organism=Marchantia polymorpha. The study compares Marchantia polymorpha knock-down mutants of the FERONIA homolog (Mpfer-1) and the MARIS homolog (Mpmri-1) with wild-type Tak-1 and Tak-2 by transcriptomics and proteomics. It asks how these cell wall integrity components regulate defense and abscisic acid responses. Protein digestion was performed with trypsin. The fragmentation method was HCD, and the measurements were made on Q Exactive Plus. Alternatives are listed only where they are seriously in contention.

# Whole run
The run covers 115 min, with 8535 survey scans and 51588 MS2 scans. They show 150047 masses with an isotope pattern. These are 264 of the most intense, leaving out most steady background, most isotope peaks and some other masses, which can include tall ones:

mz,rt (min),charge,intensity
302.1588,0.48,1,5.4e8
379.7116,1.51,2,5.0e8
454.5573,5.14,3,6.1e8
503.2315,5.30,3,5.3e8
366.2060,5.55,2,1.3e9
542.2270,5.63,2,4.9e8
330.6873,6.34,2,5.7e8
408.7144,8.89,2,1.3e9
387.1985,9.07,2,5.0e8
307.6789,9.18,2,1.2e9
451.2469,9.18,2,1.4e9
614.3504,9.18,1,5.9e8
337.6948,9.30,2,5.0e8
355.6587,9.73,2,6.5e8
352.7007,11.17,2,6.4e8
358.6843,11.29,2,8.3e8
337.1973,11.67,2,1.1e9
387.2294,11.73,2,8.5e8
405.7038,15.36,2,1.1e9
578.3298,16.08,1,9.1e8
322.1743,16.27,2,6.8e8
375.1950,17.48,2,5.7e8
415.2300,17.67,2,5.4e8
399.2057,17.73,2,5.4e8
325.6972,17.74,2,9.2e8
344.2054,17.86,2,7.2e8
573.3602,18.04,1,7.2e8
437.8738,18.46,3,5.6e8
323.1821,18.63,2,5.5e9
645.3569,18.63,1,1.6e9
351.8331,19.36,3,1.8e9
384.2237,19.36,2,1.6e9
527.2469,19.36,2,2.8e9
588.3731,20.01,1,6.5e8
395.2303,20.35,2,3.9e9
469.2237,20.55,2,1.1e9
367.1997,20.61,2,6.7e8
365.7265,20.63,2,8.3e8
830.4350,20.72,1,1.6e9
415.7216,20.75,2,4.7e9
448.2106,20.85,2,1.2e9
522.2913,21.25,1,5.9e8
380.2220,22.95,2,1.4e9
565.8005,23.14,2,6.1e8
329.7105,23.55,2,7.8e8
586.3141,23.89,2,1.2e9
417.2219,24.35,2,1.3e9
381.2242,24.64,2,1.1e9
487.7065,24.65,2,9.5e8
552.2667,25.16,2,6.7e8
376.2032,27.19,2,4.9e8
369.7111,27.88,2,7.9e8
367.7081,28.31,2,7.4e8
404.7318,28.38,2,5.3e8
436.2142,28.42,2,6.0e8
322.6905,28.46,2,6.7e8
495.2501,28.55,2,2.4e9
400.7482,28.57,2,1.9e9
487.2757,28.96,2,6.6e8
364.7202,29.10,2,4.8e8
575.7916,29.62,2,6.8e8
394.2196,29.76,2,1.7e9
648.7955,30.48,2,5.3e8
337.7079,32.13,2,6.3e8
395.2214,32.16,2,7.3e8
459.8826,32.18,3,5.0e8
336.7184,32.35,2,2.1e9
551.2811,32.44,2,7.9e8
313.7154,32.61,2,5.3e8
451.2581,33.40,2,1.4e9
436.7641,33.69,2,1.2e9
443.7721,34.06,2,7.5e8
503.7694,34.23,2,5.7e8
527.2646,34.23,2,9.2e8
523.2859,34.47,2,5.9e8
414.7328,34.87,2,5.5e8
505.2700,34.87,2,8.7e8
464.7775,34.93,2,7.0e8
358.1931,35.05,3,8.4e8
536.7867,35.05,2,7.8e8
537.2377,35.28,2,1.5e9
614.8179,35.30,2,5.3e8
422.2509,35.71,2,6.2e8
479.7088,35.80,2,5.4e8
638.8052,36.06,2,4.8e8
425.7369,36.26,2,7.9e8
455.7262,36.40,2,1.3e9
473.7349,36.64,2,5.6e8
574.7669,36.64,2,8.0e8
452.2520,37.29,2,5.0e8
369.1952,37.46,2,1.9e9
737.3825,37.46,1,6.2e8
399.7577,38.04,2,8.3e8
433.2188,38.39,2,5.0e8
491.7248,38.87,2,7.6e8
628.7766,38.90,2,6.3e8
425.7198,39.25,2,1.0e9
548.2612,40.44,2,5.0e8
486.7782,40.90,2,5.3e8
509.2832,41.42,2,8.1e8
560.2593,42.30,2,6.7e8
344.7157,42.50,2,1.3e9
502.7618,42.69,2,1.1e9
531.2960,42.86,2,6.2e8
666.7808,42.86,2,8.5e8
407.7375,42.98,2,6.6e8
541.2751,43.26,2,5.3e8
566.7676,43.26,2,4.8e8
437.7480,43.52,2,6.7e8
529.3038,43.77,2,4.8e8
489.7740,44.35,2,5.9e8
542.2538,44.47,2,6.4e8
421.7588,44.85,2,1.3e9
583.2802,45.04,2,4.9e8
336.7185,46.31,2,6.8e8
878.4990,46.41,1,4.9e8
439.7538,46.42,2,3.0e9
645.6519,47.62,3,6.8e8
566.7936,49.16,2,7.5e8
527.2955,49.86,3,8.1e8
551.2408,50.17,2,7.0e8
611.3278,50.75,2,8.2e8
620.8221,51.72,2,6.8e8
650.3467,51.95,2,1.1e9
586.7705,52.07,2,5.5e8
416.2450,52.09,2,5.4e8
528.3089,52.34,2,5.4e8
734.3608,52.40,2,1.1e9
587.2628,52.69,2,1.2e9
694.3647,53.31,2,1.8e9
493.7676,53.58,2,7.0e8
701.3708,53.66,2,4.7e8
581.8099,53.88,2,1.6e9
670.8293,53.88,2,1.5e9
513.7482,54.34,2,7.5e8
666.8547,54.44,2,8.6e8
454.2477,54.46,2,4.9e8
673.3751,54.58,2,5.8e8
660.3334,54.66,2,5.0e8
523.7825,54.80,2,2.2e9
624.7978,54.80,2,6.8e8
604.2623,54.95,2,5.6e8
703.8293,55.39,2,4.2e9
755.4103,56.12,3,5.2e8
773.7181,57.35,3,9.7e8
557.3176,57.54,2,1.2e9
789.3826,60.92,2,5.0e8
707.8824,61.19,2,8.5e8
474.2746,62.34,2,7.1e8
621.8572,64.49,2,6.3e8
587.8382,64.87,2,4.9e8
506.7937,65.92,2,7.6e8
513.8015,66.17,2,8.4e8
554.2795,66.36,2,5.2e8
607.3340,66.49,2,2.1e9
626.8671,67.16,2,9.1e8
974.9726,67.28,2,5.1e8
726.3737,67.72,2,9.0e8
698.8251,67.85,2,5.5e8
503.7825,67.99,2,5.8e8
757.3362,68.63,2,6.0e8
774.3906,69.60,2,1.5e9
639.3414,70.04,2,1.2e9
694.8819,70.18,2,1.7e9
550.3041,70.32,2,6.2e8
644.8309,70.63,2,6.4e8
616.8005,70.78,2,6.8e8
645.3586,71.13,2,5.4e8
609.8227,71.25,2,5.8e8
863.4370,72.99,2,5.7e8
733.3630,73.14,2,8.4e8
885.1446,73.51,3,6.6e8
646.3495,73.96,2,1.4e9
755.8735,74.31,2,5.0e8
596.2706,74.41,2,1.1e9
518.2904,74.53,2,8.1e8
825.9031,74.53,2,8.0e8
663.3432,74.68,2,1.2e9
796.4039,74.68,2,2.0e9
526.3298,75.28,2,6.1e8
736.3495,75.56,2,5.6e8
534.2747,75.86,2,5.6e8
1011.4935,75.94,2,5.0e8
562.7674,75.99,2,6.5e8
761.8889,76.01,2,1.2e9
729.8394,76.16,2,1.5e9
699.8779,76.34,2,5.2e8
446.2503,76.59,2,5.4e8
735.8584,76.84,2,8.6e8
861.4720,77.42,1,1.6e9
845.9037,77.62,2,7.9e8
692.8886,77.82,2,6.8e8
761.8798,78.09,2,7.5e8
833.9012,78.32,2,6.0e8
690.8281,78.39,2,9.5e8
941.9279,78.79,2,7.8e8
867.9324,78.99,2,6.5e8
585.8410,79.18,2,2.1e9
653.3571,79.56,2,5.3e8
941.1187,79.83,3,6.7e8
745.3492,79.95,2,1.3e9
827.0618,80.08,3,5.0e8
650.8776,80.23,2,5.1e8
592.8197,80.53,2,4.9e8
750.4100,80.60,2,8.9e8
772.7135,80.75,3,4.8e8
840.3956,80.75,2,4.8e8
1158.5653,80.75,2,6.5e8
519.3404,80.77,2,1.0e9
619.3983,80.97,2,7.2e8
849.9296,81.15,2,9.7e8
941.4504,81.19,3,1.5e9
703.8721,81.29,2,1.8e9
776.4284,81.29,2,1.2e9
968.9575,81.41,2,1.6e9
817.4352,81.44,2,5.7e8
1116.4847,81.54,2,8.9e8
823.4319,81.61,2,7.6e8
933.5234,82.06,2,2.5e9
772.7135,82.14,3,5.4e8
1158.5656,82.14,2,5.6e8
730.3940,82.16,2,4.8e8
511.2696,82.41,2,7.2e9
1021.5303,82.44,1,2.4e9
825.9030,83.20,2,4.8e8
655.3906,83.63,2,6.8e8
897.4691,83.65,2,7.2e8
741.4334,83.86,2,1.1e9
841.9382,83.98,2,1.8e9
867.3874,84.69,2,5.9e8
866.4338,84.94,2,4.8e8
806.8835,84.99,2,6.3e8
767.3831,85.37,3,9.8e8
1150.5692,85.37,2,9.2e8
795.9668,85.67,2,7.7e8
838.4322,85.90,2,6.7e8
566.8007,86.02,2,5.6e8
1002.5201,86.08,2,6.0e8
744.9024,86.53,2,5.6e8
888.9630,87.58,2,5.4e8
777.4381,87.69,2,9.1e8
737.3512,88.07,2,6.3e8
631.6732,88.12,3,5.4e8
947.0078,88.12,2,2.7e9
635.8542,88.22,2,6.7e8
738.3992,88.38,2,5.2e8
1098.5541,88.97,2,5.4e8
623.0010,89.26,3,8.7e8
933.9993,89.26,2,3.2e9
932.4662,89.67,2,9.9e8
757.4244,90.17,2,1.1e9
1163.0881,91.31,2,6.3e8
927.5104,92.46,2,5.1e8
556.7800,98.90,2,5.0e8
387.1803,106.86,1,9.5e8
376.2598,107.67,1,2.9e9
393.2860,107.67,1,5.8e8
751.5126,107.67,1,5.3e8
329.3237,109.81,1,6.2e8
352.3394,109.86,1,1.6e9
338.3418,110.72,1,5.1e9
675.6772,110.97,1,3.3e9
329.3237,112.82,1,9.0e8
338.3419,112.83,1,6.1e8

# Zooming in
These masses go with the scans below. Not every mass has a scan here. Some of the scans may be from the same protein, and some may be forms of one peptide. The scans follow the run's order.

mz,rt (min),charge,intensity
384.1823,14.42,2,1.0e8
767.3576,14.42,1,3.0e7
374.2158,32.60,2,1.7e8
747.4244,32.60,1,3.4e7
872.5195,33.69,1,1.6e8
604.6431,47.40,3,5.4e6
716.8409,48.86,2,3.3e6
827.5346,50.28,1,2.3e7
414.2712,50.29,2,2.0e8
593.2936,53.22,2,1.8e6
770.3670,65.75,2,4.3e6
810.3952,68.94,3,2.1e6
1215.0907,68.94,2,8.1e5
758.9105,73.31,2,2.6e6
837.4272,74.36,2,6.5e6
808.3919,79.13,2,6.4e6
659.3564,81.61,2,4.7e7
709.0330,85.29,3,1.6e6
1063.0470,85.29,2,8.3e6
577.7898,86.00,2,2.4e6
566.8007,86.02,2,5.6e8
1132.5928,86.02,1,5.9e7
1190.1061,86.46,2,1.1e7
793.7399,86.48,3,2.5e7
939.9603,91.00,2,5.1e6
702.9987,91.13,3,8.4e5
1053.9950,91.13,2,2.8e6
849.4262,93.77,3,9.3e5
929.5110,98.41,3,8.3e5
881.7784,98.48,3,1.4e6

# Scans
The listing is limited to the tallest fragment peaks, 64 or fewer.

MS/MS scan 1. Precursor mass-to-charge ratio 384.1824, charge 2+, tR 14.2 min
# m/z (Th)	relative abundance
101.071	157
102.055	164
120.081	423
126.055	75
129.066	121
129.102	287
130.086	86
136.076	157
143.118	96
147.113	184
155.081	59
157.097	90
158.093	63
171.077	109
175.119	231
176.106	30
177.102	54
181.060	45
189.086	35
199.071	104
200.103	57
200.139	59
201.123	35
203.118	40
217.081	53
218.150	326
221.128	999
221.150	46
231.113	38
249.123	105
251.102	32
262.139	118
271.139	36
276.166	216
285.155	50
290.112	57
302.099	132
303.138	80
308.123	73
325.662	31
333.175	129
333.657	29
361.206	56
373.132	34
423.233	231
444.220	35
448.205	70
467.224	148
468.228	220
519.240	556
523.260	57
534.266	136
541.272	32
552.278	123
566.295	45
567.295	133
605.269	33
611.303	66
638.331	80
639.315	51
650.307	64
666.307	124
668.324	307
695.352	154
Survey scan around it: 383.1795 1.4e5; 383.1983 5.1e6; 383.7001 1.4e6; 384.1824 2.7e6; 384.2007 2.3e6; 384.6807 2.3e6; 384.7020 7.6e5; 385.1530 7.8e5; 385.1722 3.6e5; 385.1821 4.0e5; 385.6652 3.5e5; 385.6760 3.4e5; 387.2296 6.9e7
Fragment ions: 221.128 = a2; 519.240 = y5; 120.081 = immonium F; 218.150 = y2; 129.102 = y1-18; 147.113 = y1; 302.099 = internal-ADD; 333.175 = y3; 666.307 = y6; 249.123 = b2; 130.086 = y1-17; 448.205 = y4; 200.139 = y2-18; 231.113 = b2-18; 201.123 = y2-17; 373.132 = internal-ADDA; 333.657 = y6^2+
Rank 1: TFADDAK, confident, 99%
Source protein: ATP synthase delta chain, chloroplastic (AXG93_1356s1050, A0A176WST2)

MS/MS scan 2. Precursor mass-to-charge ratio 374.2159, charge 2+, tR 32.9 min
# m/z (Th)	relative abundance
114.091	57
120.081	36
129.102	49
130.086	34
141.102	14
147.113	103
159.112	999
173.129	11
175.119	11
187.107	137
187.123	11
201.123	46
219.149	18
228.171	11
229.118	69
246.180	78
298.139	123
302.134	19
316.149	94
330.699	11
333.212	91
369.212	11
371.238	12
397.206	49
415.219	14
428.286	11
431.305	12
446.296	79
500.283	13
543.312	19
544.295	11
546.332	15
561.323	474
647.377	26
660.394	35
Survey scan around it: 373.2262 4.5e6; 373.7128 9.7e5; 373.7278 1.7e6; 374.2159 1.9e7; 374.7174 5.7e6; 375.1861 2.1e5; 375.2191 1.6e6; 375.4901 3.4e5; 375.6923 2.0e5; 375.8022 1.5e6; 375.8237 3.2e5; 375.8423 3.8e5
Fragment ions: 159.112 = a2; 561.323 = y5; 187.107 = b2; 298.139 = internal-DLS-18; 147.113 = y1; 316.149 = internal-DLS; 333.212 = y3; 446.296 = y4; 246.180 = y2; 229.118 = internal-DL; 397.206 = b4-18; 129.102 = y1-18; 201.123 = internal-LS; 660.394 = y6; 130.086 = y1-17; 543.312 = y5-18; 302.134 = b3; 415.219 = b4; 228.171 = y2-18; 173.129 = internal-LS-28; 330.699 = y6^2+; 428.286 = y4-18; 544.295 = y5-17
Rank 1: SVDLSVK, confident, 99%
Source protein: ATP synthase delta chain, chloroplastic (AXG93_1356s1050, A0A176WST2)

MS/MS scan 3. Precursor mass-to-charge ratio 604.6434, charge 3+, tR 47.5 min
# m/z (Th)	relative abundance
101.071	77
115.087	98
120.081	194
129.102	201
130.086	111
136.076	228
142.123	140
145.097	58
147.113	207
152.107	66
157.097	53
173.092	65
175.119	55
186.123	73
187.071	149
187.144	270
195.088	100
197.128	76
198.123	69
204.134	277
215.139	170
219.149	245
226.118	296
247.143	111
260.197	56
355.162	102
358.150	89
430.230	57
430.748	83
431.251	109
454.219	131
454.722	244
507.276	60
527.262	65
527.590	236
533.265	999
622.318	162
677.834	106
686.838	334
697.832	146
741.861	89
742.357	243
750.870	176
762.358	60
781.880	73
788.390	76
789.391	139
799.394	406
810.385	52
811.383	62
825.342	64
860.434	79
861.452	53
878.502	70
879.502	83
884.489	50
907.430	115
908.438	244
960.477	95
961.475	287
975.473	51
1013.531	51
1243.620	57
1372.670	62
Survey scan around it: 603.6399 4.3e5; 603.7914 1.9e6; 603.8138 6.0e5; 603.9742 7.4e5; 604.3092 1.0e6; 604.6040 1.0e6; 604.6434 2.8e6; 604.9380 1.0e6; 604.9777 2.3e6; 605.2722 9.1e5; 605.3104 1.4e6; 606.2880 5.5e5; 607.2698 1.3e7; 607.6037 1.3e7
Fragment ions: 533.265 = y14^3+; 686.838 = y12^2+; 204.134 = y2; 187.144 = a2; 742.357 = y13-17^2+; 147.113 = y1; 129.102 = y1-18; 750.870 = y13^2+; 215.139 = b2; 622.318 = y11^2+; 130.086 = y1-17; 677.834 = y12-18^2+; 355.162 = internal-PQE; 741.861 = y13-18^2+; 101.071 = immonium Q; 197.128 = b2-18; 186.123 = y2-18; 1372.670 = y12; 507.276 = y9^2+; 430.230 = y4; 1243.620 = y11; 1013.531 = y9; 884.489 = y8
Rank 1: LTPQETEENLRAPEGK, confident, 99%
Source protein: DNA-directed RNA polymerase subunit beta (rpoB, P06272)

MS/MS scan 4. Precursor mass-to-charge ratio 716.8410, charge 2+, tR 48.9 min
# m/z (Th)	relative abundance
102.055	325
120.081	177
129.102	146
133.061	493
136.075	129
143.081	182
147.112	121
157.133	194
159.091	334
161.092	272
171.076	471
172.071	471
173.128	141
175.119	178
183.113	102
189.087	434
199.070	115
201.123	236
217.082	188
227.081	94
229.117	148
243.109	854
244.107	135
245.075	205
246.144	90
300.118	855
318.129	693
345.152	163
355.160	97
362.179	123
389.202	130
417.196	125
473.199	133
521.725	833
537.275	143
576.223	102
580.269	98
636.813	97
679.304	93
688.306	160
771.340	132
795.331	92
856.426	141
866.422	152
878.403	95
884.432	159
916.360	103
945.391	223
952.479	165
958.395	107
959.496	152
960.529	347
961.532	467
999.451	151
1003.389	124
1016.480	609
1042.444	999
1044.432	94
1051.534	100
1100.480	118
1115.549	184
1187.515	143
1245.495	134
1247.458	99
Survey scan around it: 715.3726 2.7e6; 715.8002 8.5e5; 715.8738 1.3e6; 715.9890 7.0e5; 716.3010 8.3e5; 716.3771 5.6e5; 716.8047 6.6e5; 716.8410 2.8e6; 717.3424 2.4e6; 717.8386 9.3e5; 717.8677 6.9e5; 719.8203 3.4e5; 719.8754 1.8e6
Fragment ions: 300.118 = b3-18; 318.129 = b3; 1016.480 = y10; 133.061 = y1; 171.076 = b2-18; 189.087 = b2; 102.055 = immonium E; 161.092 = a2; 1115.549 = y11; 952.479 = y10-64; 688.306 = y6; 999.451 = y10-17; 229.117 = y2-17; 389.202 = a4; 417.196 = b4; 246.144 = y2
Rank 1: TSEVGSALHAM[+15.9949]SIN, probable, 90%
Source protein: phosphomevalonate kinase (MARPO_0108s0066, A0A2R6WCY0)

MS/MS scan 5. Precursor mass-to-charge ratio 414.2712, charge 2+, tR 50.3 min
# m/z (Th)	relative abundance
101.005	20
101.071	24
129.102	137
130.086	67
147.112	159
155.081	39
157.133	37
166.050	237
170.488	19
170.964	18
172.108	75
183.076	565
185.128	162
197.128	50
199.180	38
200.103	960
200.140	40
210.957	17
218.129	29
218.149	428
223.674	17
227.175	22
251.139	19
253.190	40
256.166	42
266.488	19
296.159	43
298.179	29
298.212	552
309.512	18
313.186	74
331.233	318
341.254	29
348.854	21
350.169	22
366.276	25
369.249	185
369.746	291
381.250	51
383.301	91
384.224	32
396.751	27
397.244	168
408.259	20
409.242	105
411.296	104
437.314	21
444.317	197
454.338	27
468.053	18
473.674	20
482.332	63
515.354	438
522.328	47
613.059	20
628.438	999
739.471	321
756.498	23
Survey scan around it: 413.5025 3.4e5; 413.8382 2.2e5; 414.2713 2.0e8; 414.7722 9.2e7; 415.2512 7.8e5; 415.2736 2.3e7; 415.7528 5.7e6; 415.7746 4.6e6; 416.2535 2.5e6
Fragment ions: 628.438 = y6; 200.103 = b2; 183.076 = b2-17; 298.212 = internal-LAL; 515.354 = y5; 218.149 = y2; 739.471 = y7-17; 331.233 = y3; 444.317 = y4; 369.249 = internal-ALIA; 185.128 = internal-LA; 147.112 = y1; 129.102 = y1-18; 411.296 = internal-LALI; 172.108 = a2; 313.186 = b3; 130.086 = y1-17; 296.159 = b3-17; 200.140 = y2-18; 199.180 = internal-LI-28; 157.133 = internal-LA-28; 384.224 = b4; 101.071 = immonium Q; 756.498 = y7; 227.175 = internal-LI
Rank 1: AQLALIAK, confident, 99%
Source protein: ATP synthase delta chain, chloroplastic (AXG93_1356s1050, A0A176WST2)

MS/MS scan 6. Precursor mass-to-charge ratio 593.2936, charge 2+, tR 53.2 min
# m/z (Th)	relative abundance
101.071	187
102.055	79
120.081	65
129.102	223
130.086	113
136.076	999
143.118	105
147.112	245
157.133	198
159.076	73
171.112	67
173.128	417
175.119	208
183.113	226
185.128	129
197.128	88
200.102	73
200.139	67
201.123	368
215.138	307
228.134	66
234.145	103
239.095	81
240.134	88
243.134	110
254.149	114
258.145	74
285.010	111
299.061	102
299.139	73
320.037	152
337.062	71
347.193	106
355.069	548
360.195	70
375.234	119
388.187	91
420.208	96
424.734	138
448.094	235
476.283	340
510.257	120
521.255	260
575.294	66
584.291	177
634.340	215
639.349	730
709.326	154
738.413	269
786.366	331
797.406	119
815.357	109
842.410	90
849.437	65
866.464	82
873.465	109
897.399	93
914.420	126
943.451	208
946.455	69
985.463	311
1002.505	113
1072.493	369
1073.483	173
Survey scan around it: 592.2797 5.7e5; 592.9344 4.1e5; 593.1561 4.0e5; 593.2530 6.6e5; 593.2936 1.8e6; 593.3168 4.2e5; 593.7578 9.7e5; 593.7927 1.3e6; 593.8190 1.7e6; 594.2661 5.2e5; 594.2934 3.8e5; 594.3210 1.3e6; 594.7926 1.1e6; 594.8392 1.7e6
Fragment ions: 136.076 = immonium Y; 173.128 = a2; 1072.493 = y9; 201.123 = b2; 786.366 = y6; 985.463 = y8; 147.112 = y1; 183.113 = b2-18; 129.102 = y1-18; 101.071 = immonium Q; 584.291 = prec-18^2+; 914.420 = y7; 510.257 = y4; 254.149 = b3-18; 130.086 = y1-17; 347.193 = y3; 897.399 = y7-17; 102.055 = immonium E; 258.145 = y2-18; 120.081 = immonium F
Rank 1: ISAQFEYAEK, confident, 99%
Source protein: ATP synthase delta chain, chloroplastic (AXG93_1356s1050, A0A176WST2)

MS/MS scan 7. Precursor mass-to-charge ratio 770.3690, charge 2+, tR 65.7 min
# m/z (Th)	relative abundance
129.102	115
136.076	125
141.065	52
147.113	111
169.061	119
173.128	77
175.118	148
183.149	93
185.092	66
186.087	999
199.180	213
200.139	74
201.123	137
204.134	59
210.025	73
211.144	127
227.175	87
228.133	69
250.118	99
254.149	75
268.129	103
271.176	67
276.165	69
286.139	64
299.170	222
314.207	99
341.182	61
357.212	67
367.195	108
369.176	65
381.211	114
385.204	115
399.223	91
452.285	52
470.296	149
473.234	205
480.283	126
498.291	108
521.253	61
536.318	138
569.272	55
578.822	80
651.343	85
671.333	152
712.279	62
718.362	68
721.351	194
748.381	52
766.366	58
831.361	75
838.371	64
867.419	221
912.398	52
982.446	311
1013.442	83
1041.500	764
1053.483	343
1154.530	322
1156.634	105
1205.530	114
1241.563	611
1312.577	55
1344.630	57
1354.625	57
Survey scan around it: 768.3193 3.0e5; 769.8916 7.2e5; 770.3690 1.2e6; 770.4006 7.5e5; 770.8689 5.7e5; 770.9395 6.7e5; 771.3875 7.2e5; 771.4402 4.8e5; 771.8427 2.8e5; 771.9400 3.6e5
Fragment ions: 186.087 = b2; 1241.563 = y11; 1053.483 = y9; 1154.530 = y10; 982.446 = y8; 299.170 = b3; 867.419 = y7; 175.118 = y1; 536.318 = y4; 201.123 = internal-IS; 169.061 = b2-17; 651.343 = y5; 173.128 = internal-IS-28; 200.139 = internal-NI-28; 228.133 = internal-NI; 276.165 = y2; 271.176 = a3; 369.176 = b4-17; 766.366 = y6
Rank 1: ANISTADTDDFITR, confident, 99%
Source protein: Ribosome biogenesis protein NOP53 (AXG93_773s1420, A0A176WBZ1)
Probable co-eluting peptide: LPSTVPLC[+57.0215]PTPGDGK, 2+, precursor 769.90. Ions: 147.113 = y1; 204.134 = y2; 211.144 = b2; 399.223 = b4; 473.234 = y5; 498.291 = b5; 671.333 = y7; 831.361 = y8; 1041.500 = y10

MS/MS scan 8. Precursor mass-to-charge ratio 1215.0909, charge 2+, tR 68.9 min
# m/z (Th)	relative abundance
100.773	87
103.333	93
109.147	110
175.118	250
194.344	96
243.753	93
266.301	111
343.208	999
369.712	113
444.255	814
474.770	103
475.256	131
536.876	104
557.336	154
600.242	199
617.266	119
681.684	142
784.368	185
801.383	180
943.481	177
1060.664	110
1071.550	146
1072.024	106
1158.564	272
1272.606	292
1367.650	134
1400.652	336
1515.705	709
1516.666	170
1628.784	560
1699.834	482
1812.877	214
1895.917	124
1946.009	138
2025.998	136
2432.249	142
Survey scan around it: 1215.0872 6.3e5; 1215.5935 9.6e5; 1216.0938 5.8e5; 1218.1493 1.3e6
Fragment ions: 343.208 = y3; 444.255 = y4; 1515.705 = y13; 1628.784 = y14; 1699.834 = y15; 1400.652 = y12; 1272.606 = y11; 1158.564 = y10; 175.118 = y1; 1812.877 = y16; 600.242 = b6-17; 784.368 = b8-17; 801.383 = b8; 943.481 = y8; 557.336 = y5; 1071.550 = y9; 617.266 = b6
Rank 1: IATGNC[+57.0215]LALDQNSQEEQITPAR, confident, 99%
Source protein: DNA-directed RNA polymerase subunit beta (rpoB, P06272)

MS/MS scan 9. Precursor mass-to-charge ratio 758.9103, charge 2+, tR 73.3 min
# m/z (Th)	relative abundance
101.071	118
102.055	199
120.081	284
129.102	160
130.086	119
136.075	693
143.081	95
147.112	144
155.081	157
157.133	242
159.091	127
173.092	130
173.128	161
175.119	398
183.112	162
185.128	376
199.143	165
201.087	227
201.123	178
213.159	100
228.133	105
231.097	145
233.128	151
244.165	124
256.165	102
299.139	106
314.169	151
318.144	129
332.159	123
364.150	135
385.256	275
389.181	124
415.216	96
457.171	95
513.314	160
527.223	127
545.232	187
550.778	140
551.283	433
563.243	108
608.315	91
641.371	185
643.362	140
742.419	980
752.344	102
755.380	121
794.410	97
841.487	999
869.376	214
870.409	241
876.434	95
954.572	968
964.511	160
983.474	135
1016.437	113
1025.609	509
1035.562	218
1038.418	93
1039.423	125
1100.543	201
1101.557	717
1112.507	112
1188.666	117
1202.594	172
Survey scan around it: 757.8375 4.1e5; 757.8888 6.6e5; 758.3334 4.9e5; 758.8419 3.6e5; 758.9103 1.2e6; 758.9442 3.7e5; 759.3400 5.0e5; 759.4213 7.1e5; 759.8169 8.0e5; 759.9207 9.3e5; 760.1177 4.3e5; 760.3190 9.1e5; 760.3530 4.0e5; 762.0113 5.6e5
Fragment ions: 841.487 = y7; 742.419 = y6; 954.572 = y8; 136.075 = immonium Y; 1025.609 = y9; 175.119 = y1; 185.128 = internal-AL; 385.256 = y3; 157.133 = internal-AL-28; 545.232 = b6-18; 641.371 = y5; 201.123 = internal-VT; 183.112 = internal-VT-18; 173.128 = internal-VT-28; 513.314 = y4; 155.081 = internal-GP; 643.362 = y11^2+; 318.144 = internal-GPY; 389.181 = internal-GPYA; 332.159 = internal-PYA; 101.071 = immonium Q; 1188.666 = y10; 563.243 = b6; 213.159 = internal-LV; 876.434 = b9
Rank 1: SSGPYALVTQQPLR, confident, 99%
Source protein: DNA-directed RNA polymerase subunit beta (rpoB, P06272)

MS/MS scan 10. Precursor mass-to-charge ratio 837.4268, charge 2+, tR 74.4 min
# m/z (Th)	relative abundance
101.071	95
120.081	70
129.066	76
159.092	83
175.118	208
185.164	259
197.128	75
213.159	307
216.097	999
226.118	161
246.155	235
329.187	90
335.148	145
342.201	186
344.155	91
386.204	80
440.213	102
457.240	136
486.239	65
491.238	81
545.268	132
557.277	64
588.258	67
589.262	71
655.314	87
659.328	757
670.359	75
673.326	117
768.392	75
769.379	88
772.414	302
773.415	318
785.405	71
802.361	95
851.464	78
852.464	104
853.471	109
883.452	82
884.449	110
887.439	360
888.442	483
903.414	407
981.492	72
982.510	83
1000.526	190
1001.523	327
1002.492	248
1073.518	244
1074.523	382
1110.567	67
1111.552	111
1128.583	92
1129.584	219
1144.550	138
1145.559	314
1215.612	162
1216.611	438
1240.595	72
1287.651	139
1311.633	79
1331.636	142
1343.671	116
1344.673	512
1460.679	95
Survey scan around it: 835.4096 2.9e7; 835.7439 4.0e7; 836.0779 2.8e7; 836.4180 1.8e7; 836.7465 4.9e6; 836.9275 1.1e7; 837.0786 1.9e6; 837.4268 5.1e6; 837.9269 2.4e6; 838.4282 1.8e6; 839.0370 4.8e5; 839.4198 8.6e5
Fragment ions: 216.097 = b2; 659.328 = y6; 1344.673 = y13 M+1; 888.442 = y8 M+1; 1216.611 = y11 M+1; 887.439 = y8; 1001.523 = y9 M+1; 773.415 = y7 M+1; 772.414 = y7; 1129.584 = y10 M+1; 175.118 = y1; 1000.526 = y9; 342.201 = internal-IDL; 1215.612 = y11; 226.118 = internal-PAG; 335.148 = y2; 457.240 = b5; 1343.671 = y13; 1111.552 = y10-17; 440.213 = b5-17; 101.071 = immonium Q; 1128.583 = y10; 344.155 = internal-GASQ; 982.510 = y9-18; 491.238 = y4; 386.204 = b4; 768.392 = b8-17; 785.405 = b8; 1110.567 = b11
Rank 1: TNIGASQIDLPAGVC[+57.0215]R isolated at M+2, likely, 80%; else TNIGASQ[+0.9840]IDLPAGVC[+57.0215]R isolated at M+1, unlikely, 5%
Deamidation and a 13C precursor both add about 1 Da.
Source protein: Glyoxal oxidase N-terminal domain-containing protein (AXG93_4284s1140, A0A176VRN4)

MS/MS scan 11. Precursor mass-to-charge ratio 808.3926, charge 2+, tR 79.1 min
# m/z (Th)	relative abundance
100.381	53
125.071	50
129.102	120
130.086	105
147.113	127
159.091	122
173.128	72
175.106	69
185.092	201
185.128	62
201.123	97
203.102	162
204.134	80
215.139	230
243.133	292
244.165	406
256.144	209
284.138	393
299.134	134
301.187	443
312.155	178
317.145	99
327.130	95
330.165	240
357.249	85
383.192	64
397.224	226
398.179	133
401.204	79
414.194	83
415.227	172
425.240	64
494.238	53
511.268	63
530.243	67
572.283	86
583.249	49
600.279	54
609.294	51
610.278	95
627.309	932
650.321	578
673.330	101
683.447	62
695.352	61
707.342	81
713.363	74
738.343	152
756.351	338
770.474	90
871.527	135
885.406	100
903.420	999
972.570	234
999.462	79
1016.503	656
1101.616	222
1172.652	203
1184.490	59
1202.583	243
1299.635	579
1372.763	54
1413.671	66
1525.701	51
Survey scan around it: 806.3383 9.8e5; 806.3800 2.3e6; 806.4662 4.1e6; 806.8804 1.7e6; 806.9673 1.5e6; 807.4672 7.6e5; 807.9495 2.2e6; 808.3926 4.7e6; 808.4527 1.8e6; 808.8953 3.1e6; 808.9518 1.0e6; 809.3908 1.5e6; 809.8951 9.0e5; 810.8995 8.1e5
Fragment ions: 903.420 = y8; 627.309 = y6; 1016.503 = y9; 1299.635 = y11; 650.321 = y11^2+; 301.187 = y3; 284.138 = internal-PW; 756.351 = y7; 1202.583 = y10; 397.224 = internal-PWL; 256.144 = internal-PW-28; 185.092 = b2-18; 415.227 = y4; 203.102 = b2; 738.343 = y7-18; 299.134 = b3-18; 398.179 = internal-NPW; 147.113 = y1; 159.091 = immonium W; 129.102 = y1-18; 130.086 = y1-17; 673.330 = internal-PWLFE; 885.406 = y8-18; 317.145 = b3; 327.130 = internal-PDN; 610.278 = y6-17; 572.283 = a5; 414.194 = b4; 707.342 = y12^2+; 204.134 = y2; 713.363 = b6; 175.106 = a2; 1413.671 = y12; 511.268 = internal-NPWL; 695.352 = b6-18; 600.279 = b5; 609.294 = y6-18; 583.249 = b5-17
Rank 1: TTNPWLFEPDNPGK, confident, 99%
Source protein: DNA-directed RNA polymerase subunit beta (rpoB, P06272)
Probable co-eluting peptide: LESLAETTSGGVLLPK, 2+, precursor 807.95. Ions: 243.133 = b2; 244.165 = y2; 330.165 = b3; 357.249 = y3; 683.447 = y7; 770.474 = y8; 871.527 = y9; 972.570 = y10; 1101.616 = y11; 1172.652 = y12; 1372.763 = y14

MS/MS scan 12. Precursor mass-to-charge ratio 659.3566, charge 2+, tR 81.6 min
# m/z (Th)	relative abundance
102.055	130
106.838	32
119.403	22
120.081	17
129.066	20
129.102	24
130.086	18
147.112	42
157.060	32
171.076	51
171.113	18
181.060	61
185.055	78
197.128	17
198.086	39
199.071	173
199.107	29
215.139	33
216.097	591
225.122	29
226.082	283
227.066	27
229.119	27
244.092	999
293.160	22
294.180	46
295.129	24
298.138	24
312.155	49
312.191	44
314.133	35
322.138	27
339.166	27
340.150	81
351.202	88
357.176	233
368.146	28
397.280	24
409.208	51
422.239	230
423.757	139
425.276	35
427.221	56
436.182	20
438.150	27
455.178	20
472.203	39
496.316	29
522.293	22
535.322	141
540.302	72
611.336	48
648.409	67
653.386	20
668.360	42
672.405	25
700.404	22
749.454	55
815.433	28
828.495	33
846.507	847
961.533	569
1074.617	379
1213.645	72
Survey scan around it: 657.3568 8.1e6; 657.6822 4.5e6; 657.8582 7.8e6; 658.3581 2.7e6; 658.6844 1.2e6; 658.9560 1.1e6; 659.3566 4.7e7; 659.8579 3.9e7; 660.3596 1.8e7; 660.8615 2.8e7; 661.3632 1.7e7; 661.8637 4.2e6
Fragment ions: 244.092 = b2; 846.507 = y8; 216.097 = a2; 961.533 = y9; 1074.617 = y10; 226.082 = b2-18; 357.176 = b3; 422.239 = y4; 535.322 = y5; 423.757 = y8^2+; 102.055 = immonium E; 351.202 = y3; 340.150 = b3-17; 648.409 = y6; 427.221 = internal-IDPT; 749.454 = y7; 294.180 = y2; 312.191 = internal-PTL; 147.112 = y1; 472.203 = b4; 314.133 = internal-DPT; 425.276 = internal-PTLI; 828.495 = y8-18; 215.139 = internal-TL; 496.316 = internal-PTLIA; 199.107 = internal-PT; 339.166 = b3-18; 229.119 = internal-ID; 227.066 = b2-17; 129.102 = y1-18; 129.066 = internal-AG; 455.178 = b4-17; 171.113 = internal-PT-28; 130.086 = y1-17; 120.081 = immonium F; 197.128 = internal-TL-18
Rank 1: NEIDPTLIAGFK, confident, 99%
Source protein: ATP synthase delta chain, chloroplastic (AXG93_1356s1050, A0A176WST2)

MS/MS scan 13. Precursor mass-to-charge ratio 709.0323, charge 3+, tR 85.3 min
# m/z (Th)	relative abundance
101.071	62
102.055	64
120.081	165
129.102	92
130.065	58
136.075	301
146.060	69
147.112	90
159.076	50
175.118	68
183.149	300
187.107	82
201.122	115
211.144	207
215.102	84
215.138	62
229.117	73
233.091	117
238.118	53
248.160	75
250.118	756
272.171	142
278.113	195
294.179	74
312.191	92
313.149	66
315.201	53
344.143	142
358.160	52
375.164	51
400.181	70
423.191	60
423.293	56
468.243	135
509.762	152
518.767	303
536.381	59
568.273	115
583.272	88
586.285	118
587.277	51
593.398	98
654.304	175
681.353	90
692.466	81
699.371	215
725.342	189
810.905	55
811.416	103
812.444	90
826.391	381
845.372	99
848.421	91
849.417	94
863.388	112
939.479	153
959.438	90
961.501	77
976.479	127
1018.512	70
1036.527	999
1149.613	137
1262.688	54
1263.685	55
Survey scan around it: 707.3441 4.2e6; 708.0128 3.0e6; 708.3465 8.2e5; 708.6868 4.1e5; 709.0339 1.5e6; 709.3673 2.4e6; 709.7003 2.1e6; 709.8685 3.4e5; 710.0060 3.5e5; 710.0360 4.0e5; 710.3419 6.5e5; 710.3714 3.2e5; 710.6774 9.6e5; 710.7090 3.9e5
Fragment ions: 1036.527 = y10; 250.118 = a2; 826.391 = y8; 518.767 = y10^2+; 136.075 = immonium Y; 183.149 = internal-LP-28; 211.144 = internal-LP; 278.113 = b2; 725.342 = y7; 654.304 = y6; 939.479 = y9; 509.762 = y10-18^2+; 1149.613 = y11; 468.243 = y4; 976.479 = b10; 863.388 = b9; 845.372 = b9-18; 312.191 = internal-PLT; 129.102 = y1-18; 959.438 = b10-17; 147.112 = y1; 583.272 = y5; 187.107 = internal-SV; 248.160 = y2; 294.179 = internal-PLT-18; 400.181 = internal-PSAGS; 1018.512 = y10-18; 313.149 = internal-PSAG; 215.138 = internal-LT; 423.293 = internal-VLLP; 1263.685 = y12 M+1; 1262.688 = y12; 375.164 = b3; 159.076 = internal-SA
Rank 1: NYPSAGSSVLLPLTAADGYTK, confident, 99%
Source protein: Glyoxal oxidase N-terminal domain-containing protein (AXG93_4284s1140, A0A176VRN4)

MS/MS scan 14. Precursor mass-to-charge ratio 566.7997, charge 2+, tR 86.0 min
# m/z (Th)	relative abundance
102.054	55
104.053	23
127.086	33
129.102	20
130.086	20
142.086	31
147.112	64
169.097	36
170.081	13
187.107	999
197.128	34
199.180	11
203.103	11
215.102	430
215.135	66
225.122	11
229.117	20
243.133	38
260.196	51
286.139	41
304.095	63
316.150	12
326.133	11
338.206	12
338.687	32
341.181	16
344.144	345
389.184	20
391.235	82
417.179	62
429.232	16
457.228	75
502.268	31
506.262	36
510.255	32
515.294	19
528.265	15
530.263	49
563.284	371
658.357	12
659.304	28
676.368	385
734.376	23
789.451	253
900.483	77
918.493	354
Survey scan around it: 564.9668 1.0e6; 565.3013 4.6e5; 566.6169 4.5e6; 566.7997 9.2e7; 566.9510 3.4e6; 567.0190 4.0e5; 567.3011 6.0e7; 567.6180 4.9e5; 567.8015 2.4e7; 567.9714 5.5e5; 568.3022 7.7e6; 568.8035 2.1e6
Fragment ions: 187.107 = a2; 215.102 = b2; 676.368 = y6; 563.284 = y5; 918.493 = y8; 344.144 = b3; 789.451 = y7; 391.235 = y3; 900.483 = y8-18; 457.228 = b4; 147.112 = y1; 304.095 = internal-GDM; 417.179 = internal-LGDM; 102.054 = immonium E; 260.196 = y2; 286.139 = internal-LGD; 243.133 = internal-EI; 506.262 = y4; 338.687 = y6^2+; 104.053 = immonium M; 129.102 = y1-18; 130.086 = y1-17; 229.117 = internal-VE; 429.232 = a4; 316.150 = a3; 658.357 = y6-18; 225.122 = internal-EI-18; 326.133 = b3-18
Rank 1: DVEILGDMLK, confident, 99%
Source protein: ATP synthase delta chain, chloroplastic (AXG93_1356s1050, A0A176WST2)

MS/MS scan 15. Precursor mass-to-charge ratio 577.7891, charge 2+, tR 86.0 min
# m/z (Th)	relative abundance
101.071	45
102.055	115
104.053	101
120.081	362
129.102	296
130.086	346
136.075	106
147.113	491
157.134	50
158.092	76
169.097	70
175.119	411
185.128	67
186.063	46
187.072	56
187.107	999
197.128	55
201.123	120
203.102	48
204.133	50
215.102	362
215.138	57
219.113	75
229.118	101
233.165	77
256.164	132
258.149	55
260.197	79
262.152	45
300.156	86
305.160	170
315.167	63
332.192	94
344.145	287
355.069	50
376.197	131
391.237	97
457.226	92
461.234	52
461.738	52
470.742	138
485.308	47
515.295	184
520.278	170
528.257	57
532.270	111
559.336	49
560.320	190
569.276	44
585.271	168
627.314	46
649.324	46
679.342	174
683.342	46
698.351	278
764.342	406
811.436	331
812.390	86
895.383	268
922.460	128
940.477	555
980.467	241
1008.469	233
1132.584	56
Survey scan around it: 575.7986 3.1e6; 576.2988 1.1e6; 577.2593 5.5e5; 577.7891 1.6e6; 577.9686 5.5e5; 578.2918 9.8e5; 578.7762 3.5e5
Relative to scan 14, this peptide measures about 21.98 Da heavier. The peaks in common include scan 14's b2, b3, b4, y1, y2 and y3. Shifted by that mass: that scan's y5 to 585.271, y6 to 698.351, y7 to 811.436, y8 to 940.477.
Fragment ions: 187.107 = a2; 940.477 = y8; 147.113 = y1; 764.342 = b7; 215.102 = b2; 130.086 = y1-17; 811.436 = y7; 129.102 = y1-18; 344.145 = b3; 698.351 = y6; 895.383 = b8; 980.467 = a9; 1008.469 = b9; 520.278 = y9^2+; 585.271 = y5; 470.742 = y8^2+; 922.460 = y8-18; 201.123 = internal-VE-28; 102.055 = immonium E; 229.118 = internal-VE; 104.053 = immonium M; 391.237 = y3; 457.226 = b4; 260.197 = y2; 461.738 = y8-18^2+; 569.276 = prec-17^2+
Rank 1: DVEILGDMLK, carrying a sodium ion in place of a proton (+21.982 Da) at an undetermined site, probable, 90%
Source protein: ATP synthase delta chain, chloroplastic (AXG93_1356s1050, A0A176WST2)

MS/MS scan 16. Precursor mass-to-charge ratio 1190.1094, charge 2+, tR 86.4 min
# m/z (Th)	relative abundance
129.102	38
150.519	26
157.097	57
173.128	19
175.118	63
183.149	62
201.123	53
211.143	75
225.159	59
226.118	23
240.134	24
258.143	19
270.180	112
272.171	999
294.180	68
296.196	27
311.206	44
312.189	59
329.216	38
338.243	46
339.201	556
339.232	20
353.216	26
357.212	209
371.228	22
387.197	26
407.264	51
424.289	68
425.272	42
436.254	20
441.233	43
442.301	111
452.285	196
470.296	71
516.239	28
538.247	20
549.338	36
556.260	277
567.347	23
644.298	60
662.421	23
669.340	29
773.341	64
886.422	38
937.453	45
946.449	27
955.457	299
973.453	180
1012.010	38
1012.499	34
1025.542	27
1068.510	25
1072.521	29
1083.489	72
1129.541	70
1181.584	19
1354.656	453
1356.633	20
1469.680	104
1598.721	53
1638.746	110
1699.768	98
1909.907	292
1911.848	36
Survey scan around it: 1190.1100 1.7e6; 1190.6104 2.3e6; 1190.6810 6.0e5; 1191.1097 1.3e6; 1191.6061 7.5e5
Fragment ions: 272.171 = y2; 339.201 = b4-18; 1354.656 = y12; 955.457 = y17^2+; 1909.907 = y17; 556.260 = internal-PITED; 357.212 = b4; 452.285 = b5-18; 973.453 = y8; 270.180 = b3; 442.301 = a5; 1469.680 = y13; 1699.768 = y15; 211.143 = internal-LP; 470.296 = b5; 1129.541 = y10; 294.180 = internal-PIT-18; 773.341 = y6; 175.118 = y1; 183.149 = internal-LP-28; 644.298 = y5; 312.189 = internal-PIT; 157.097 = b2; 1598.721 = y14; 201.123 = internal-LS; 441.233 = internal-PITE; 425.272 = internal-LPIT; 129.102 = a2; 329.216 = a4; 886.422 = y7; 549.338 = b6-18; 1072.521 = y9; 516.239 = y4; 1025.542 = b10; 946.449 = y17-18^2+; 387.197 = y3; 662.421 = b7-18; 567.347 = b6; 226.118 = internal-PQ; 1181.584 = prec-17^2+; 173.128 = internal-LS-28
Rank 1: GVLSLPITEDPQGVSLEQEDPR, confident, 99%
Source protein: phosphomevalonate kinase (MARPO_0108s0066, A0A2R6WCY0)

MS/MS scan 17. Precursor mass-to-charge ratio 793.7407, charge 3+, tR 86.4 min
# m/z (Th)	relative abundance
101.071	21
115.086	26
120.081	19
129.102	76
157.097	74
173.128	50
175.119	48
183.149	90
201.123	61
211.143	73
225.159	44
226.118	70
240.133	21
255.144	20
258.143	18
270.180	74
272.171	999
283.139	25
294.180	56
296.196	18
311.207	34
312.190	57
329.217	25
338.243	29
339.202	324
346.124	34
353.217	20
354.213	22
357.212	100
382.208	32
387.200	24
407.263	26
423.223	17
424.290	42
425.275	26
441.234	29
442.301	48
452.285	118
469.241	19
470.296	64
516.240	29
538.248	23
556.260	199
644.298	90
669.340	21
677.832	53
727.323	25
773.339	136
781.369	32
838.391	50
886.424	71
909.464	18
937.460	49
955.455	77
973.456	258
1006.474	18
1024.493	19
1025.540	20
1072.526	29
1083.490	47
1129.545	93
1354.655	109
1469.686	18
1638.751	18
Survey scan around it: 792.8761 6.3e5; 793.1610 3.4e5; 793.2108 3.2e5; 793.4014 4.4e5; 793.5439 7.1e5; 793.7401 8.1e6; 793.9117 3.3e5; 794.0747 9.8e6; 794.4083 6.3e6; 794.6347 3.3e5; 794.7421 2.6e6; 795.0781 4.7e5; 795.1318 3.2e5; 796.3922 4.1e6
Same neutral mass as scan 16, in a different charge state and at about the same time. The peaks in common include scan 16's y6, y7, y8, y9, y10, y12, y13 and y17^2+.
Fragment ions: 272.171 = y2; 339.202 = b4-18; 973.456 = y8; 556.260 = internal-PITED; 773.339 = y6; 452.285 = b5-18; 1354.655 = y12; 357.212 = b4; 1129.545 = y10; 644.298 = y5; 183.149 = internal-LP-28; 955.455 = y17^2+; 129.102 = a2; 270.180 = b3; 157.097 = b2; 211.143 = internal-LP; 886.424 = y7; 226.118 = internal-PQ; 470.296 = b5; 201.123 = internal-LS; 312.190 = internal-PIT; 294.180 = internal-PIT-18; 677.832 = y12^2+; 173.128 = internal-LS-28; 175.119 = y1; 442.301 = a5; 346.124 = internal-TED; 382.208 = internal-PQGV; 516.240 = y4; 441.234 = internal-PITE; 1072.526 = y9; 425.275 = internal-LPIT; 283.139 = internal-PQG; 329.217 = a4; 387.200 = y3; 101.071 = immonium Q; 1025.540 = b10; 255.144 = y2-17; 469.241 = internal-PQGVS; 1469.686 = y13
Rank 1: GVLSLPITEDPQGVSLEQEDPR, confident, 99%
Source protein: phosphomevalonate kinase (MARPO_0108s0066, A0A2R6WCY0)

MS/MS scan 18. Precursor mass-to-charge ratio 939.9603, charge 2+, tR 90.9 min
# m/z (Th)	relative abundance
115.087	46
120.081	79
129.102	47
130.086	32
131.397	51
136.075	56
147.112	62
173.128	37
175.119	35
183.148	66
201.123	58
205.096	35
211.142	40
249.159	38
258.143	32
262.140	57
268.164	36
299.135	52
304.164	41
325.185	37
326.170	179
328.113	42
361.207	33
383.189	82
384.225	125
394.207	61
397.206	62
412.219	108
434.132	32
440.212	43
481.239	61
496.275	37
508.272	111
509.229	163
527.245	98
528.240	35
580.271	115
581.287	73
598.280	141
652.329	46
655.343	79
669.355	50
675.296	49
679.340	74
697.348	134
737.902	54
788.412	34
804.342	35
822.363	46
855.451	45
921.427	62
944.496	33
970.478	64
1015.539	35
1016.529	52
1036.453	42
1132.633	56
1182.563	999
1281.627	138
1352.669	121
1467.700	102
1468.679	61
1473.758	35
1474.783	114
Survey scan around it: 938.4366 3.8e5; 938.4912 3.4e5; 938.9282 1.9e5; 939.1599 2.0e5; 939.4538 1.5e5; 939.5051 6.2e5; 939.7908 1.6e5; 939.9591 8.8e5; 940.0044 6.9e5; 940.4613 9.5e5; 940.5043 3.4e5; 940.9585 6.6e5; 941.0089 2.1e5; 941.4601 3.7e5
Fragment ions: 1182.563 = y10; 326.170 = internal-PLD; 509.229 = b6-18; 598.280 = b7; 1281.627 = y11; 697.348 = b8; 384.225 = a5; 1352.669 = y12; 580.271 = b7-18; 508.272 = y4; 412.219 = b5; 1467.700 = y13; 527.245 = b6; 383.189 = internal-GPLD; 120.081 = immonium F; 655.343 = y5; 679.340 = b8-18; 183.148 = internal-PL-28; 970.478 = y8; 397.206 = internal-PLDA; 147.112 = y1; 394.207 = b5-18; 201.123 = internal-SL; 262.140 = y2; 299.135 = b4; 669.355 = a8; 675.296 = internal-PDDSLF; 129.102 = y1-18; 855.451 = y7; 328.113 = internal-PDD; 211.142 = internal-PL; 173.128 = internal-SL-28; 325.185 = internal-GGPL; 496.275 = internal-PLDAV; 268.164 = internal-GPL; 361.207 = y3; 130.086 = y1-17
Rank 1: SGGPLDAVPDDSLFFVDK, confident, 99%
Source protein: Ribosome biogenesis protein NOP53 (AXG93_773s1420, A0A176WBZ1)

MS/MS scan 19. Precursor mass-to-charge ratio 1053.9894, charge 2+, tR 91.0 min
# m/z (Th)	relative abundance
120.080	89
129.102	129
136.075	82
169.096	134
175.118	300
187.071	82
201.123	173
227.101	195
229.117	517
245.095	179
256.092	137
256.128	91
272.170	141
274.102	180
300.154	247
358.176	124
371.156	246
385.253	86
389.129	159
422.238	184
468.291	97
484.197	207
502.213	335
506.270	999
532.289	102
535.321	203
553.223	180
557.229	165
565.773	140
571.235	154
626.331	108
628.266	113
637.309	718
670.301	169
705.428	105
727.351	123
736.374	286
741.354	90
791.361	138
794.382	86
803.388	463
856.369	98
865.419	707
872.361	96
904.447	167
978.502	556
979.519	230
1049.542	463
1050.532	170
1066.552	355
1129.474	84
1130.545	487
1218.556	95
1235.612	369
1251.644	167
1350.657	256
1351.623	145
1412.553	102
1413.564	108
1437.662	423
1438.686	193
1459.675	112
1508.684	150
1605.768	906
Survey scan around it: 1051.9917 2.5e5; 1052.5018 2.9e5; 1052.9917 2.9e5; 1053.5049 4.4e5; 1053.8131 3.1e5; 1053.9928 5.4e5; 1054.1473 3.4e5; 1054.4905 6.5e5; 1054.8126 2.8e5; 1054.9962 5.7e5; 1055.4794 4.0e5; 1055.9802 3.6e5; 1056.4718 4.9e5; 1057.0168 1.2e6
Fragment ions: 506.270 = y4; 1605.768 = y14; 637.309 = y5; 865.419 = y7; 978.502 = y8; 229.117 = b2; 803.388 = y14^2+; 1049.542 = y9; 1235.612 = y10; 502.213 = b5; 175.118 = y1; 736.374 = y6; 1350.657 = y11; 300.154 = b3; 371.156 = internal-ASDP; 484.197 = b5-18; 274.102 = internal-DAS; 201.123 = a2; 670.301 = b7; 557.229 = internal-PASDW; 389.129 = internal-DASD; 256.092 = internal-DAS-18; 169.096 = internal-PA; 628.266 = internal-PASDWA; 872.361 = b9; 256.128 = internal-PAS; 794.382 = y14-18^2+; 1129.474 = b11; 187.071 = internal-DA; 136.075 = immonium Y
Rank 1: IDASDPASDWAIEVMPYAR, confident, 99%
Source protein: Glyoxal oxidase N-terminal domain-containing protein (AXG93_4284s1140, A0A176VRN4)

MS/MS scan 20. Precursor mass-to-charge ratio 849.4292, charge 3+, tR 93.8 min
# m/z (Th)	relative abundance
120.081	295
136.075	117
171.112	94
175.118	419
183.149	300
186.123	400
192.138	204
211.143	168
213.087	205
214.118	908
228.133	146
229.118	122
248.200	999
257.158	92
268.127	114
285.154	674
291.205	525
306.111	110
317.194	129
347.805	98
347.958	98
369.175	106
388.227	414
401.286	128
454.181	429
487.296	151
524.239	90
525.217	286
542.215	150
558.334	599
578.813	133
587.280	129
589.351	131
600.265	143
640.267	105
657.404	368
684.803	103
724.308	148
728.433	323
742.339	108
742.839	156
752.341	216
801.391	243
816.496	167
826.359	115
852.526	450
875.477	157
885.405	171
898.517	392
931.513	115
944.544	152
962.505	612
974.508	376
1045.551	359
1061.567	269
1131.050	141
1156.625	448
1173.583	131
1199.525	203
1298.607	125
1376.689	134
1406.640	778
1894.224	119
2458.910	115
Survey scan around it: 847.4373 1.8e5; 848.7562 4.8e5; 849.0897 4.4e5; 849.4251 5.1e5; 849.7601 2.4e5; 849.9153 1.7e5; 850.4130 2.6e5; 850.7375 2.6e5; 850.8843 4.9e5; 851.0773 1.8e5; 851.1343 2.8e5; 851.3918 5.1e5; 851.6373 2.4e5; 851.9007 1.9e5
Fragment ions: 214.118 = b2; 285.154 = b3; 962.505 = y10; 558.334 = y6; 175.118 = y1; 388.227 = y4; 186.123 = a2; 657.404 = y7; 728.433 = y8; 120.081 = immonium F; 1061.567 = y11; 875.477 = y9; 487.296 = y5; 542.215 = internal-PSEGGN; 317.194 = y3; 587.280 = internal-PFVEN; 1298.607 = b13; 826.359 = b9; 268.127 = b3-17; 306.111 = internal-SM[+15.9949]A; 257.158 = a3
Rank 1: NVAPSEGGNPFVENAVSM[+15.9949]AVAVAAAR isolated at M+2, likely, 75%; else NVAPSEGGNPFVEN[+0.9840]AVSM[+15.9949]AVAVAAAR isolated at M+1, unlikely, 10%
Deamidation and a 13C precursor both add about 1 Da.
Source protein: phosphomevalonate kinase (MARPO_0108s0066, A0A2R6WCY0)

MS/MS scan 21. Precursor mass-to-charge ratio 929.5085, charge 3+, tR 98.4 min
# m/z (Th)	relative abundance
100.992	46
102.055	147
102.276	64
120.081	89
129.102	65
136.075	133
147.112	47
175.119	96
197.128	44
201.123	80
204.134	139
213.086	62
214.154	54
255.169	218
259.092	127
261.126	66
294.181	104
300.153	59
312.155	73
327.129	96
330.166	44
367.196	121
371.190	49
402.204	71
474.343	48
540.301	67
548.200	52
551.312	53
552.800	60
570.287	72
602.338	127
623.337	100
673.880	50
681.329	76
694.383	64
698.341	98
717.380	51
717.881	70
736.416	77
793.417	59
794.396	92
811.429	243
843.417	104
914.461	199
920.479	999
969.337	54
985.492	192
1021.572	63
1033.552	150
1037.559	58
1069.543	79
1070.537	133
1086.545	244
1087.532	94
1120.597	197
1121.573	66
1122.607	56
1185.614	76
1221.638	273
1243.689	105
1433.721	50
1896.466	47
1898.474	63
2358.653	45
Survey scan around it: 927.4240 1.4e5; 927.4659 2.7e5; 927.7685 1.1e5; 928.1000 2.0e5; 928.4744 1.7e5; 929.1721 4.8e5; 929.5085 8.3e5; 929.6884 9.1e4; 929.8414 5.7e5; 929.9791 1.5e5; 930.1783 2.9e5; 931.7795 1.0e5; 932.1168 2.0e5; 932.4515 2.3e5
Fragment ions: 920.479 = y8; 1221.638 = y11; 811.429 = b7; 1120.597 = y10; 1033.552 = y9; 102.055 = immonium E; 698.341 = b6; 175.119 = y1; 794.396 = b7-17; 120.081 = immonium F; 681.329 = b6-17; 312.155 = internal-TVE-18; 570.287 = b5; 540.301 = internal-PLTVE; 694.383 = y6; 1021.572 = b9; 793.417 = b7-18; 1122.607 = b10; 214.154 = a2; 371.190 = b3; 330.166 = internal-TVE
Rank 1: QIEAQQLPLTVETLTSLPEFSAITR isolated at M+1, confident, 99%
Source protein: phosphomevalonate kinase (MARPO_0108s0066, A0A2R6WCY0)

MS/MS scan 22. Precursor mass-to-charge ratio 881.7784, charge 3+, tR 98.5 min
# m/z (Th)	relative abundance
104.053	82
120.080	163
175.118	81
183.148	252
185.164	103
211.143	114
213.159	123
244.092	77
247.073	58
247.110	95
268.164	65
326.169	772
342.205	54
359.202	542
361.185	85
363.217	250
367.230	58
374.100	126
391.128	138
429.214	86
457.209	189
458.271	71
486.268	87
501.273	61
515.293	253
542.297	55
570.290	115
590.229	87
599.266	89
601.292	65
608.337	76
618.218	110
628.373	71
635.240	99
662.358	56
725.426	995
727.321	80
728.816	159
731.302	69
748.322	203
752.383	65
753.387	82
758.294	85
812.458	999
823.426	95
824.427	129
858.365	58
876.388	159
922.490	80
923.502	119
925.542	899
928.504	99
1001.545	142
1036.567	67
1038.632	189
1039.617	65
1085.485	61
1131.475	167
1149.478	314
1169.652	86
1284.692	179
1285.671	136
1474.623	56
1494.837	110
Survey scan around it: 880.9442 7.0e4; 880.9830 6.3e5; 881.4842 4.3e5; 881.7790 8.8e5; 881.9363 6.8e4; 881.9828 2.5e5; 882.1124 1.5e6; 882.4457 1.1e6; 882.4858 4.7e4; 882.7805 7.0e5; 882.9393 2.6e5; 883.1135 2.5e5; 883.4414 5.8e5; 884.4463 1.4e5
Fragment ions: 812.458 = y8; 725.426 = y7; 925.542 = y9; 326.169 = internal-PID; 359.202 = y3; 1149.478 = b10; 515.293 = y5; 183.148 = internal-PI-28; 363.217 = y7^2+; 748.322 = b6; 1038.632 = y10; 457.209 = internal-PIDM; 1284.692 = y12; 1131.475 = b10-18; 120.080 = immonium F; 876.388 = b7; 391.128 = b3; 374.100 = b3-17; 570.290 = internal-PIDMI; 211.143 = internal-PI; 618.218 = b5-17; 1494.837 = y14; 635.240 = b5; 486.268 = internal-PFLQ; 1169.652 = y11; 104.053 = immonium M; 175.118 = y1; 244.092 = b2; 458.271 = y4; 628.373 = y6; 731.302 = b6-17; 268.164 = internal-PLG; 601.292 = internal-PFLQD; 1085.485 = b10-64; 247.073 = internal-DM; 858.365 = b7-18; 367.230 = internal-PLGV; 1474.623 = b13
Rank 1: QDM[+15.9949]PFLQDGTPIDMILSPLGVPSR, confident, 99%
Source protein: DNA-directed RNA polymerase subunit beta (rpoB, P06272)

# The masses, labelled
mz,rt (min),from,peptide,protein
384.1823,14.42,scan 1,TFADDAK,"ATP synthase delta chain, chloroplastic (A0A176WST2)"
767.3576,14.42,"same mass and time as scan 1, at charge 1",TFADDAK,"ATP synthase delta chain, chloroplastic (A0A176WST2)"
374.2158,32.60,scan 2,SVDLSVK,"ATP synthase delta chain, chloroplastic (A0A176WST2)"
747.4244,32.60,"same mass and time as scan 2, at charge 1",SVDLSVK,"ATP synthase delta chain, chloroplastic (A0A176WST2)"
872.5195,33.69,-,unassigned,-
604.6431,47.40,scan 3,LTPQETEENLRAPEGK,rpoB
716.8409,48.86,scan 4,TSEVGSALHAM[+15.9949]SIN,phosphomevalonate kinase (A0A2R6WCY0)
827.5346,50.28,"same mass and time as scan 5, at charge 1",AQLALIAK,"ATP synthase delta chain, chloroplastic (A0A176WST2)"
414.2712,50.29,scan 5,AQLALIAK,"ATP synthase delta chain, chloroplastic (A0A176WST2)"
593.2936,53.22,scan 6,ISAQFEYAEK,"ATP synthase delta chain, chloroplastic (A0A176WST2)"
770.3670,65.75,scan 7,ANISTADTDDFITR,Ribosome biogenesis protein NOP53 (A0A176WBZ1)
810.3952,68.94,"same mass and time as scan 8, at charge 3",IATGNC[+57.0215]LALDQNSQEEQITPAR,rpoB
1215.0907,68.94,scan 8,IATGNC[+57.0215]LALDQNSQEEQITPAR,rpoB
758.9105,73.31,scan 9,SSGPYALVTQQPLR,rpoB
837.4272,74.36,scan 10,TNIGASQIDLPAGVC[+57.0215]R isolated at M+2 (uncertain),Glyoxal oxidase N-terminal domain-containing protein (A0A176VRN4)
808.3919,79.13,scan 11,TTNPWLFEPDNPGK,rpoB
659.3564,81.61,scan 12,NEIDPTLIAGFK,"ATP synthase delta chain, chloroplastic (A0A176WST2)"
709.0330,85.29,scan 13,NYPSAGSSVLLPLTAADGYTK,Glyoxal oxidase N-terminal domain-containing protein (A0A176VRN4)
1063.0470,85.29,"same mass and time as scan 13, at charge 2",NYPSAGSSVLLPLTAADGYTK,Glyoxal oxidase N-terminal domain-containing protein (A0A176VRN4)
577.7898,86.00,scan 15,"DVEILGDMLK and a sodium ion in place of a proton (+21.982 Da), position not fixed by the fragments","ATP synthase delta chain, chloroplastic (A0A176WST2)"
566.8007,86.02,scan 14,DVEILGDMLK,"ATP synthase delta chain, chloroplastic (A0A176WST2)"
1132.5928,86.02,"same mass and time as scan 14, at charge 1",DVEILGDMLK,"ATP synthase delta chain, chloroplastic (A0A176WST2)"
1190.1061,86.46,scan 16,GVLSLPITEDPQGVSLEQEDPR,phosphomevalonate kinase (A0A2R6WCY0)
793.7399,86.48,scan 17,GVLSLPITEDPQGVSLEQEDPR,phosphomevalonate kinase (A0A2R6WCY0)
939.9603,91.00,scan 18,SGGPLDAVPDDSLFFVDK,Ribosome biogenesis protein NOP53 (A0A176WBZ1)
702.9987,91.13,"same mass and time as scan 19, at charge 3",IDASDPASDWAIEVMPYAR,Glyoxal oxidase N-terminal domain-containing protein (A0A176VRN4)
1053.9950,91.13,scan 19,IDASDPASDWAIEVMPYAR,Glyoxal oxidase N-terminal domain-containing protein (A0A176VRN4)
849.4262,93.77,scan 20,NVAPSEGGNPFVENAVSM[+15.9949]AVAVAAAR isolated at M+2 (uncertain),phosphomevalonate kinase (A0A2R6WCY0)
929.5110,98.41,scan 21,QIEAQQLPLTVETLTSLPEFSAITR isolated at M+1,phosphomevalonate kinase (A0A2R6WCY0)
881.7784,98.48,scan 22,QDM[+15.9949]PFLQDGTPIDMILSPLGVPSR,rpoB

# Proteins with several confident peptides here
- Scans 1, 2, 5, 6, 12, 14 and 15: 6 peptides of ATP synthase delta chain, chloroplastic (AXG93_1356s1050, A0A176WST2). These scans cover residues 272-281, 305-311, 363-370, 385-396, 406-412 and 418-427 of its 431 residues.
- Scans 3, 8, 9, 11 and 22: 5 peptides of DNA-directed RNA polymerase subunit beta (rpoB, P06272). These scans cover residues 474-495, 737-752, 832-855, 906-919 and 957-970 of its 1065 residues.
- Scans 4, 16, 17, 20 and 21: 4 peptides of phosphomevalonate kinase (MARPO_0108s0066, A0A2R6WCY0). These scans cover residues 82-107, 140-164 and 477-512 of its 512 residues.
- Scans 7 and 18: 2 peptides of Ribosome biogenesis protein NOP53 (AXG93_773s1420, A0A176WBZ1). These scans cover residues 17-30 and 37-54 of its 431 residues.
- Scans 10, 13 and 19: 3 peptides of Glyoxal oxidase N-terminal domain-containing protein (AXG93_4284s1140, A0A176VRN4). These scans cover residues 69-84, 262-282 and 311-329 of its 555 residues.